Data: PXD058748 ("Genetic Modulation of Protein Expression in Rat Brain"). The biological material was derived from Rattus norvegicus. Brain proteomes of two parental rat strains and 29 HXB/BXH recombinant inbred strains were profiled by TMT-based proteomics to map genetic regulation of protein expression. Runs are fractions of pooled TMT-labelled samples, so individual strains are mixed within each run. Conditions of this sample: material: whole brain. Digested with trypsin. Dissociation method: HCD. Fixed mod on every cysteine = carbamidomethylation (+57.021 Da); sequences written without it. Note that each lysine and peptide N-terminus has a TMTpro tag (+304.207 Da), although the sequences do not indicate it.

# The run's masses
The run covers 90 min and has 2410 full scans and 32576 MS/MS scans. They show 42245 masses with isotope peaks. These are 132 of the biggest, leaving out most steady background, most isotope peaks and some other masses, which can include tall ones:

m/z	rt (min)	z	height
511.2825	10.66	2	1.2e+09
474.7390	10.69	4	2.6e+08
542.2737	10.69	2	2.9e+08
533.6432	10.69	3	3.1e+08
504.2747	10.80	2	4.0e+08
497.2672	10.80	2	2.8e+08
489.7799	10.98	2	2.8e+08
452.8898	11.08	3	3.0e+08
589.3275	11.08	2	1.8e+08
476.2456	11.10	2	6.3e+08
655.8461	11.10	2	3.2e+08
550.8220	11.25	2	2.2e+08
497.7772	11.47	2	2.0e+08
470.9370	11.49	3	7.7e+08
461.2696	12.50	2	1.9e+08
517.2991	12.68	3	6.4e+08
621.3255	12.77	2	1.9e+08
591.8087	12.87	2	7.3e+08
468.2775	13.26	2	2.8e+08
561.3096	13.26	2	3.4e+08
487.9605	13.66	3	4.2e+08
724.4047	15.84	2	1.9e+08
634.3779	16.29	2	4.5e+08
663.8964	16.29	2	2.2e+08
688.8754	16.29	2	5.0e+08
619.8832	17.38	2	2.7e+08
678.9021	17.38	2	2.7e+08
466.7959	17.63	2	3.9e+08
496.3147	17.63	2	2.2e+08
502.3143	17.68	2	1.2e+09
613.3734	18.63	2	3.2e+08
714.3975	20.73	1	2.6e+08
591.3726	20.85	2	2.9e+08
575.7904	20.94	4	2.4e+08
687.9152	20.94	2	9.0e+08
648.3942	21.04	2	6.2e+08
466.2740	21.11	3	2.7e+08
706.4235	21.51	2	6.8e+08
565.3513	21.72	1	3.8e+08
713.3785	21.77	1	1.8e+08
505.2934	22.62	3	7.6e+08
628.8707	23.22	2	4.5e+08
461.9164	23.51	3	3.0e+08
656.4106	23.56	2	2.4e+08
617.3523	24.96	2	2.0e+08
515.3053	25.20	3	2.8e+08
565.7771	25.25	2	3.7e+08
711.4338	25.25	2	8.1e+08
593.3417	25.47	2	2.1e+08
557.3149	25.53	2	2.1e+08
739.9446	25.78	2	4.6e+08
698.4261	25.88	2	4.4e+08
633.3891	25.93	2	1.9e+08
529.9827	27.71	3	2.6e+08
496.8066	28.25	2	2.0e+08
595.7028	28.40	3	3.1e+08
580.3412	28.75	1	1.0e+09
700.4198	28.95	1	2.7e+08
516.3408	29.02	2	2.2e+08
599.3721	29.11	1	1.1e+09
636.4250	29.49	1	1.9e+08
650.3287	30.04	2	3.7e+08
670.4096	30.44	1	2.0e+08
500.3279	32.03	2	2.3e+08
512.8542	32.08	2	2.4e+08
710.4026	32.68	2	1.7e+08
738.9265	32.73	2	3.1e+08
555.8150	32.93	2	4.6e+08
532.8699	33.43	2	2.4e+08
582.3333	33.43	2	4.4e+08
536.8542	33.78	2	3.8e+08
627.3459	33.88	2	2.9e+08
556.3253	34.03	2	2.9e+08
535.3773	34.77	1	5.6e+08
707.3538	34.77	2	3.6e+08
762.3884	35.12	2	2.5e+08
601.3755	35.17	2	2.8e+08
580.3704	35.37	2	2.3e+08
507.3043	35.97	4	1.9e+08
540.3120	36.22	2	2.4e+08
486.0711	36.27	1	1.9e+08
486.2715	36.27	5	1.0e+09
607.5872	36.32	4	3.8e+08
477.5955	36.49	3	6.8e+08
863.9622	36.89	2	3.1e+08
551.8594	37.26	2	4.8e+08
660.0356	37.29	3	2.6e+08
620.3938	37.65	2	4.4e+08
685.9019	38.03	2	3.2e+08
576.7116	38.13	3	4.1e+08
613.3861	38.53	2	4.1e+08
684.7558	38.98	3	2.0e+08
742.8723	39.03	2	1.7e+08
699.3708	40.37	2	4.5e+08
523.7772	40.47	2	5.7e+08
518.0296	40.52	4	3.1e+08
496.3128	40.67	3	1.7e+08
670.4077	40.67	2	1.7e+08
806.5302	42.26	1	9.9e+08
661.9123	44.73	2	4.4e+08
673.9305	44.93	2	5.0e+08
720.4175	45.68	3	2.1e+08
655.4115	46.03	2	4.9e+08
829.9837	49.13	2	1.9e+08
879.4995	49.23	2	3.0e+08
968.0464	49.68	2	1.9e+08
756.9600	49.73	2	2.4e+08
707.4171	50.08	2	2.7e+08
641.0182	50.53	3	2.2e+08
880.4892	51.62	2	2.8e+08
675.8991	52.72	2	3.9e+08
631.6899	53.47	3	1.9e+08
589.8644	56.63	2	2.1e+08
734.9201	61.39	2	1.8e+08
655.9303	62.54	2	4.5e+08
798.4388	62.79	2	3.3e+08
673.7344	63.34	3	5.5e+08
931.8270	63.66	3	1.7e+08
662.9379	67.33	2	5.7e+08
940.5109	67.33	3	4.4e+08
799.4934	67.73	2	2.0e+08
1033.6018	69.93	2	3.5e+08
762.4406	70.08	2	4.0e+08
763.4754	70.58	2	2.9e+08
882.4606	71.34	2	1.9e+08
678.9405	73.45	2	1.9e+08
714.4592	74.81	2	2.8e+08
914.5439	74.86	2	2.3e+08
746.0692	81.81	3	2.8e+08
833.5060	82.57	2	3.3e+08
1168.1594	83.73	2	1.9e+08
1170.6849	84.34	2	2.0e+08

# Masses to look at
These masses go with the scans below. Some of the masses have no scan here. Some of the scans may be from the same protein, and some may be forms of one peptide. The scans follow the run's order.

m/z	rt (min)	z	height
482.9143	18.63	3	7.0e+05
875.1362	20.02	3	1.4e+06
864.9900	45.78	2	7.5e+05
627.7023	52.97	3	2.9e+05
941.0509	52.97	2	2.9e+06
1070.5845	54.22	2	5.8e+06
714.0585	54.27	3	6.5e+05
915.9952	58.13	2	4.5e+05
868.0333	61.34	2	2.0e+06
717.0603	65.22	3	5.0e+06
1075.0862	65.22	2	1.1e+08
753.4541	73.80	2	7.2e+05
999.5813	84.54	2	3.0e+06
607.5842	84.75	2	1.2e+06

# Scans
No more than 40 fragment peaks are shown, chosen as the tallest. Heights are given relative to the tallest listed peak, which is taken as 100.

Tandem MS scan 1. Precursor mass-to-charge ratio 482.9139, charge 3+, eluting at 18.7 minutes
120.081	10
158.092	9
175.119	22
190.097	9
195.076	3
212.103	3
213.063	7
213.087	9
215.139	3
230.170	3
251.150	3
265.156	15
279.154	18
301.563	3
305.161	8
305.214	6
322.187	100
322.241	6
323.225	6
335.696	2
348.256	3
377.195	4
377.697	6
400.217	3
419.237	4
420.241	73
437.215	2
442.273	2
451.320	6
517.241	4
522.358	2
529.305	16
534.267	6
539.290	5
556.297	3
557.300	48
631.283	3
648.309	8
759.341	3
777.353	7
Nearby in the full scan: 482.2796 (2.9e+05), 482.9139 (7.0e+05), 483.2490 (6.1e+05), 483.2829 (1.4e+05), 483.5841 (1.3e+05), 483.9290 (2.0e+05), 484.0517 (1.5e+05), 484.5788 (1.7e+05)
Top hit: DHLENPDFR (99%)
Protein: 1-phosphatidylinositol 4,5-bisphosphate phosphodiesterase gamma-2 (Plcg2, P24135)
Annotated peaks: 120.081 (imm(F)), 158.092 (y(1)-NH3), 175.119 (y(1)), 212.103 (NP internal), 213.087 (PD internal), 251.150 (HL internal), 279.154 (b(2)++), 305.161 (y(2)-NH3), 305.214 (whole tag), 322.187 (y(2)), 335.696 (b(3)++), 400.217 (b(4)++), 420.241 (b(1)), 437.215 (y(3)), 517.241 (y(4)-NH3), 529.305 (a(2)), 534.267 (y(4)), 539.290 (b(2)-H2O), 557.300 (b(2)), 631.283 (y(5)-NH3), 648.309 (y(5)), 759.341 (y(6)-H2O), 777.353 (y(6))

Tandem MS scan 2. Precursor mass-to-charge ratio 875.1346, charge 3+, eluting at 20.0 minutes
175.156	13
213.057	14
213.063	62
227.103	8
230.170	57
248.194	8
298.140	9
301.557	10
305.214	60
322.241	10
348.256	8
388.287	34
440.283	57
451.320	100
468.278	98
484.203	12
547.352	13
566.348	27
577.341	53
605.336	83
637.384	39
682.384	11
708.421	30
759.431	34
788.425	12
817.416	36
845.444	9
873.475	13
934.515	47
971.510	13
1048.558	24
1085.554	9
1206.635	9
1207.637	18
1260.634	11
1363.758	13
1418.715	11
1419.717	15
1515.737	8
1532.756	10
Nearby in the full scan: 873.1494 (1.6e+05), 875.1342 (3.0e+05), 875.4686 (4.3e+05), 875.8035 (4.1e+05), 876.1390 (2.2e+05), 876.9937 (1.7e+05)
Top hit: YHPDKNPDNPEAADK (99%)
Protein: DnaJ homolog subfamily C member 5 (Dnajc5, P60905)
Annotated peaks: 227.103 (PE internal), 298.140 (PEA internal), 305.214 (whole tag), 440.283 (a(1)), 451.320 (y(1)), 468.278 (b(1)), 484.203 (PEAAD internal), 547.352 (KN internal), 566.348 (y(2)), 577.341 (a(2)), 605.336 (b(2)), 637.384 (y(3)), 682.384 (b(6)++), 708.421 (y(4)), 759.431 (PDKN internal), 788.425 (b(8)++), 817.416 (b(4)), 845.444 (b(9)++), 934.515 (y(6)), 971.510 (PDKNPD internal), 1048.558 (y(7)), 1260.634 (y(9)), 1363.758 (b(6))

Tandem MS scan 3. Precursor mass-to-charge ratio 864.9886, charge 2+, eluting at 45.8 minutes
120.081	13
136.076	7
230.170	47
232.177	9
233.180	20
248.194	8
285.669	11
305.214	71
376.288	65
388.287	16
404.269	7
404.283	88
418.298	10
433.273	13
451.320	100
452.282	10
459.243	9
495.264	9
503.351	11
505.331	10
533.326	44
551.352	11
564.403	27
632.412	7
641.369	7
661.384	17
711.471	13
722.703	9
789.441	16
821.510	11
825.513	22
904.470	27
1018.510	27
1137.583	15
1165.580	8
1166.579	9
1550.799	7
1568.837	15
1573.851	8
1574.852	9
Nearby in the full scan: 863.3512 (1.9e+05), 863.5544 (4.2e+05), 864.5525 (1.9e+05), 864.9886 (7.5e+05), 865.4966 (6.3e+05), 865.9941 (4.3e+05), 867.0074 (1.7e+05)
Top hit: VEQQDNFLK (99%)
Protein: mRNA export factor GLE1 (Gle1, Q4KLN4)
Annotated peaks: 120.081 (imm(F)), 305.214 (whole tag), 376.288 (a(1)), 404.283 (b(1)), 451.320 (y(1)), 505.331 (a(2)), 533.326 (b(2)), 564.403 (y(2)), 661.384 (b(3)), 711.471 (y(3)), 789.441 (b(4)), 825.513 (y(4)), 904.470 (b(5)), 1018.510 (b(6)), 1137.583 (a(7)), 1165.580 (b(7)), 1166.579 (b(7) iso1)

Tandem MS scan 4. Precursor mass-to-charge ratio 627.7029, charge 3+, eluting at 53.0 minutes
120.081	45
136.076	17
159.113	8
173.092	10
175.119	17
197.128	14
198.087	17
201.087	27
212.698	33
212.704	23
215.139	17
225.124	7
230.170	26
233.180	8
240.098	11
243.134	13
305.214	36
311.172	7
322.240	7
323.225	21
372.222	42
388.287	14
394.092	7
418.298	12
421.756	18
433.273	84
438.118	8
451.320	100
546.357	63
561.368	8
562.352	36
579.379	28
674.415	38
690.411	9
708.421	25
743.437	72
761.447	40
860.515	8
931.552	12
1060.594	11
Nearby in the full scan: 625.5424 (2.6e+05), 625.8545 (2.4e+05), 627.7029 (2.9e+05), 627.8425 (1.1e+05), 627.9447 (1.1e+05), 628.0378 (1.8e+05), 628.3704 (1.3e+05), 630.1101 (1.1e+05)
Top hit: QLQSVAELEQK (99%)
Protein: HECT domain E3 ubiquitin protein ligase 4 (Hectd4, A0A8I5ZZM0)
Annotated peaks: 173.092 (AE-CO internal), 201.087 (AE internal), 215.139 (EL-CO internal), 225.124 (EL-H2O internal), 243.134 (EL internal), 305.214 (whole tag), 433.273 (b(1)), 451.320 (y(1)), 546.357 (b(2)), 561.368 (y(2)-H2O), 562.352 (y(2)-NH3), 579.379 (y(2)), 674.415 (b(3)), 690.411 (y(3)-H2O), 708.421 (y(3)), 743.437 (b(4)-H2O), 761.447 (b(4)), 860.515 (b(5)), 931.552 (b(6)), 1060.594 (b(7))

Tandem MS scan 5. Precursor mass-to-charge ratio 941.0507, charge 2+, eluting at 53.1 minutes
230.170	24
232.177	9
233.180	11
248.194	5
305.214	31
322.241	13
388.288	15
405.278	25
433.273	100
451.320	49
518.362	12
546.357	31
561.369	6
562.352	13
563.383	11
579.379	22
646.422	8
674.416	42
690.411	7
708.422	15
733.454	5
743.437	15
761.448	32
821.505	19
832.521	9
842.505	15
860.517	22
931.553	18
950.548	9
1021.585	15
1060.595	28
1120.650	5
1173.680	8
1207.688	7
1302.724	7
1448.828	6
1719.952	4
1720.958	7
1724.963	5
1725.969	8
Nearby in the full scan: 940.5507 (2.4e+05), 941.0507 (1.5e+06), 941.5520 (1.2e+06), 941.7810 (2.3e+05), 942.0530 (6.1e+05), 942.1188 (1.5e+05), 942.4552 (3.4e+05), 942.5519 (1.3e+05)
The same neutral mass as scan 4, at another charge and at about the same time. Recurring here: scan 4's b(3), b(4), b(5), b(6), b(7), y(1), y(2) and y(3).
Top hit: QLQSVAELEQK (99%)
Protein: HECT domain E3 ubiquitin protein ligase 4 (Hectd4, A0A8I5ZZM0)
Annotated peaks: 305.214 (whole tag), 405.278 (a(1)), 433.273 (b(1)), 451.320 (y(1)), 518.362 (a(2)), 546.357 (b(2)), 561.369 (y(2)-H2O), 562.352 (y(2)-NH3), 579.379 (y(2)), 646.422 (a(3)), 674.416 (b(3)), 690.411 (y(3)-H2O), 708.422 (y(3)), 733.454 (a(4)), 743.437 (b(4)-H2O), 761.448 (b(4)), 821.505 (y(4)), 832.521 (a(5)), 842.505 (b(5)-H2O), 860.517 (b(5)), 931.553 (b(6)), 950.548 (y(5)), 1021.585 (y(6)), 1060.595 (b(7)), 1120.650 (y(7)), 1173.680 (b(8)), 1207.688 (y(8)), 1302.724 (b(9)), 1448.828 (y(10))

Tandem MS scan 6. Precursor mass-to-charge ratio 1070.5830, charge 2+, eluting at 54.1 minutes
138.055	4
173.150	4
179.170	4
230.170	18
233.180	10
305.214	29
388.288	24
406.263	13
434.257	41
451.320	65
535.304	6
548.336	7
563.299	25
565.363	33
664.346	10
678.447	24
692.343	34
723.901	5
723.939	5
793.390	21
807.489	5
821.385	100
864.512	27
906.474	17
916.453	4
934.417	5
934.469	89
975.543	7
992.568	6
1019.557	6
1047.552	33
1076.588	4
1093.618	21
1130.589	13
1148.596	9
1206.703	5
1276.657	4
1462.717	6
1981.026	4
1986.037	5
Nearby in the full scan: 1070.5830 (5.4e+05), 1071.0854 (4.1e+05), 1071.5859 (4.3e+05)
Top hit: EEEELITQGELNK (99%)
Protein: Acyl-CoA thioesterase 9 (Acot9, F7ETS0)
Annotated peaks: 305.214 (whole tag), 406.263 (a(1)), 434.257 (b(1)), 451.320 (y(1)), 535.304 (a(2)), 548.336 (y(2)-NH3), 563.299 (b(2)), 565.363 (y(2)), 664.346 (a(3)), 678.447 (y(3)), 692.343 (b(3)), 793.390 (a(4)), 807.489 (y(4)), 821.385 (b(4)), 864.512 (y(5)), 906.474 (a(5)), 916.453 (b(5)-H2O), 934.469 (b(5)), 975.543 (y(6)-NH3), 992.568 (y(6)), 1019.557 (a(6)), 1047.552 (b(6)), 1076.588 (y(7)-NH3), 1093.618 (y(7)), 1130.589 (b(7)-H2O), 1148.596 (b(7)), 1206.703 (y(8)), 1276.657 (b(8)), 1462.717 (b(10))

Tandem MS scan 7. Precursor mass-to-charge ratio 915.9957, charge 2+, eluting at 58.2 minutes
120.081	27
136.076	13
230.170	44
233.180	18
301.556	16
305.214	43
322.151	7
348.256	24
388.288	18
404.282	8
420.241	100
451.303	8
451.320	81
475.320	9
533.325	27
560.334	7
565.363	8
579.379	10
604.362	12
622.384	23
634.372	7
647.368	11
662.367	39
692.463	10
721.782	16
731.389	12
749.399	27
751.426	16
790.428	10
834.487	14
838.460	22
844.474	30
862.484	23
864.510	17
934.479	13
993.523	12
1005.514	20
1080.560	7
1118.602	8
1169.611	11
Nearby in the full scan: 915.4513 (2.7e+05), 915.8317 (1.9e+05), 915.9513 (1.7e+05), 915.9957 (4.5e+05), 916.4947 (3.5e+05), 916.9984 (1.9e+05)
Top hit: DIESLMSEGNK (99%)
Protein: Kinesin family member 13B (Kif13b, A0ABK0LK29)
Annotated peaks: 305.214 (whole tag), 420.241 (b(1)), 451.320 (y(1)), 533.325 (b(2)), 565.363 (y(2)), 622.384 (y(3)), 634.372 (a(3)), 662.367 (b(3)), 731.389 (b(4)-H2O), 749.399 (b(4)), 751.426 (y(4)), 834.487 (a(5)), 838.460 (y(5)), 844.474 (b(5)-H2O), 862.484 (b(5)), 993.523 (b(6)), 1080.560 (b(7)), 1169.611 (y(8))

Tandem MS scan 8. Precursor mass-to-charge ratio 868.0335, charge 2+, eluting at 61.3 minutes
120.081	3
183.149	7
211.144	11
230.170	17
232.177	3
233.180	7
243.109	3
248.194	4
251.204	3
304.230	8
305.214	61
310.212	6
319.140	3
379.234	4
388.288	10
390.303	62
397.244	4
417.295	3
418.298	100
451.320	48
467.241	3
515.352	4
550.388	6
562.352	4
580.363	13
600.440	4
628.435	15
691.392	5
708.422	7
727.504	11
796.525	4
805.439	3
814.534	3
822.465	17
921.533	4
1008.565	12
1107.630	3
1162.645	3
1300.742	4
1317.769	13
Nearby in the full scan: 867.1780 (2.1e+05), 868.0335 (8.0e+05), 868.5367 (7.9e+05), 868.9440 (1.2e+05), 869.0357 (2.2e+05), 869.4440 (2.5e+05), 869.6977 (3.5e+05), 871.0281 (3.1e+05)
Top hit: LPLVSVNQEK (99%)
Protein: Calcium-activated potassium channel subunit alpha-1 (Kcnma1, Q62976)
Annotated peaks: 183.149 (PL-CO internal), 211.144 (PL internal), 243.109 (NQ internal), 305.214 (whole tag), 310.212 (PLV internal), 390.303 (a(1)), 397.244 (PLVS internal), 418.298 (b(1)), 451.320 (y(1)), 515.352 (b(2)), 562.352 (y(2)-H2O), 580.363 (y(2)), 600.440 (a(3)), 628.435 (b(3)), 691.392 (y(3)-NH3), 708.422 (y(3)), 727.504 (b(4)), 796.525 (b(5)-H2O), 805.439 (y(4)-NH3), 814.534 (b(5)), 822.465 (y(4)), 921.533 (y(5)), 1008.565 (y(6)), 1107.630 (y(7)), 1300.742 (y(9)-NH3), 1317.769 (y(9))

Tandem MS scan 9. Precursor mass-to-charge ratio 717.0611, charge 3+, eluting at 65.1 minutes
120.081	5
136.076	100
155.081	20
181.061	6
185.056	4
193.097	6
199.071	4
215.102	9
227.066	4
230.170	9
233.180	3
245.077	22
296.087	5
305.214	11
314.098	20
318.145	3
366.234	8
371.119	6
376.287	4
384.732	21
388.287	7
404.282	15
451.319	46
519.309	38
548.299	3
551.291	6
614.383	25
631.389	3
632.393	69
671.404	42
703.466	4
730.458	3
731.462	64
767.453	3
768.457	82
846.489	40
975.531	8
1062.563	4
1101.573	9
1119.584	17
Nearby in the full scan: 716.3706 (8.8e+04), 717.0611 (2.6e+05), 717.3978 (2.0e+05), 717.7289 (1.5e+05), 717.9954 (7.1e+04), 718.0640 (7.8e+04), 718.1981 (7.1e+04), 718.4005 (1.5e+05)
Top hit: VDLVDESGYVPGYK (99%)
Protein: Tubulin polymerization-promoting protein (Tppp, D3ZQL7)
Annotated peaks: 136.076 (imm(Y)), 155.081 (PG internal), 215.102 (VD internal), 227.066 (DE-H2O internal), 245.077 (DE internal), 305.214 (whole tag), 318.145 (PGY internal), 376.287 (a(1)), 384.732 (y(4)++), 404.282 (b(1)), 451.319 (y(1)), 519.309 (b(2)), 614.383 (y(2)), 632.393 (b(3)), 671.404 (y(3)), 703.466 (a(4)), 731.462 (b(4)), 768.457 (y(4)), 846.489 (b(5)), 975.531 (b(6)), 1062.563 (b(7)), 1101.573 (b(8)-H2O), 1119.584 (b(8))

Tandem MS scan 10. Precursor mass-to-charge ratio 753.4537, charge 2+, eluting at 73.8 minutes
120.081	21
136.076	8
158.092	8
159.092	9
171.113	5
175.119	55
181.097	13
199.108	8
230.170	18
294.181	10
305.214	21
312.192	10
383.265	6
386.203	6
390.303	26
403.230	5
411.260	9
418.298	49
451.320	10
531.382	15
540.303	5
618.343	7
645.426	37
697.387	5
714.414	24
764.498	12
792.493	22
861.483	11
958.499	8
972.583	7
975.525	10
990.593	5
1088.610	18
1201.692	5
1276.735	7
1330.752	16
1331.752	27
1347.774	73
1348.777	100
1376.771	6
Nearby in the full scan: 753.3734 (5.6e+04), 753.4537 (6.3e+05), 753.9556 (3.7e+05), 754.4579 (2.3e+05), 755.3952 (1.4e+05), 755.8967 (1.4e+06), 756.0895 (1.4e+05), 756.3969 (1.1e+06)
Top hit: LLNFPTIVER (99%)
Protein: ATPase Get3 (Get3, G3V9T7)
Annotated peaks: 120.081 (imm(F)), 158.092 (y(1)-NH3), 171.113 (PT-CO internal), 175.119 (y(1)), 181.097 (PT-H2O internal), 199.108 (PT internal), 294.181 (PTI-H2O internal), 305.214 (whole tag), 312.192 (PTI internal), 386.203 (y(3)-NH3), 390.303 (a(1)), 403.230 (y(3)), 411.260 (PTIV internal), 418.298 (b(1)), 531.382 (b(2)), 540.303 (PTIVE internal), 645.426 (b(3)), 697.387 (y(6)-NH3), 714.414 (y(6)), 764.498 (a(4)), 792.493 (b(4)), 861.483 (y(7)), 958.499 (y(8)-NH3), 972.583 (b(6)-H2O), 975.525 (y(8)), 990.593 (b(6)), 1088.610 (y(9))

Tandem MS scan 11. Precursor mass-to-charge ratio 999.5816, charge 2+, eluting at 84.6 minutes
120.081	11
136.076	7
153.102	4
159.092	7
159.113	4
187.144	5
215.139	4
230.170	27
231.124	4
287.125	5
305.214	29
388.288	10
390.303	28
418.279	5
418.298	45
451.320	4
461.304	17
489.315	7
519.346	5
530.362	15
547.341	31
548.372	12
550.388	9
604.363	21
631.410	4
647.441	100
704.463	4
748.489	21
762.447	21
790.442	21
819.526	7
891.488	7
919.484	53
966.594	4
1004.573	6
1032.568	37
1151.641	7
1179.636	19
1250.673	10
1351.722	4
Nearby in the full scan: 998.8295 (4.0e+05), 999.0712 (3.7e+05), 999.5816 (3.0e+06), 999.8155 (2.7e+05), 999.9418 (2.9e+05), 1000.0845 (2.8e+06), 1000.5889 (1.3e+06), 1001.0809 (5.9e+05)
Top hit: LEGWELFATPKV (99%)
Protein: NADH dehydrogenase [ubiquinone] 1 alpha subcomplex subunit 11 (Ndufa11, Q80W89)
Annotated peaks: 120.081 (imm(F)), 159.092 (imm(W)), 305.214 (whole tag), 390.303 (a(1)), 418.298 (b(1)), 519.346 (a(2)), 530.362 (PK internal), 547.341 (b(2)), 550.388 (y(2)), 604.363 (b(3)), 631.410 (TPK internal), 647.441 (y(3)), 748.489 (y(4)), 762.447 (a(4)), 790.442 (b(4)), 819.526 (y(5)), 891.488 (a(5)), 919.484 (b(5)), 966.594 (y(6)), 1004.573 (a(6)), 1032.568 (b(6)), 1151.641 (a(7)), 1179.636 (b(7)), 1250.673 (b(8)), 1351.722 (b(9))

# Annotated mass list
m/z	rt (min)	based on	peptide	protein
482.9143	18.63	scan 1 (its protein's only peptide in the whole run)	DHLENPDFR	Plcg2 (rests on one peptide)
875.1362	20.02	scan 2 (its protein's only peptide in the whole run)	YHPDKNPDNPEAADK	Dnajc5 (rests on one peptide)
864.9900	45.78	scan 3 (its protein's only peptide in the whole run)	VEQQDNFLK	Gle1 (rests on one peptide)
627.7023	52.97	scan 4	QLQSVAELEQK	Hectd4
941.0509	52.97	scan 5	QLQSVAELEQK	Hectd4
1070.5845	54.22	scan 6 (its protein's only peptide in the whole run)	EEEELITQGELNK	Acot9 (rests on one peptide)
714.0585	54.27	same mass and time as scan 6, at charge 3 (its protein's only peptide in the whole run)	EEEELITQGELNK	Acot9 (rests on one peptide)
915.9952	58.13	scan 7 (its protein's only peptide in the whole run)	DIESLMSEGNK	Kif13b (rests on one peptide)
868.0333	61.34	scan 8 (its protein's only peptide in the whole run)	LPLVSVNQEK	Kcnma1 (rests on one peptide)
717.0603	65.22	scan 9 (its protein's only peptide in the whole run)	VDLVDESGYVPGYK	Tppp (rests on one peptide)
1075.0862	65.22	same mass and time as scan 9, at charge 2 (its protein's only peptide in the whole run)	VDLVDESGYVPGYK	Tppp (rests on one peptide)
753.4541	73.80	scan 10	LLNFPTIVER	Get3
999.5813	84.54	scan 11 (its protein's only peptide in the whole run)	LEGWELFATPKV	Ndufa11 (rests on one peptide)
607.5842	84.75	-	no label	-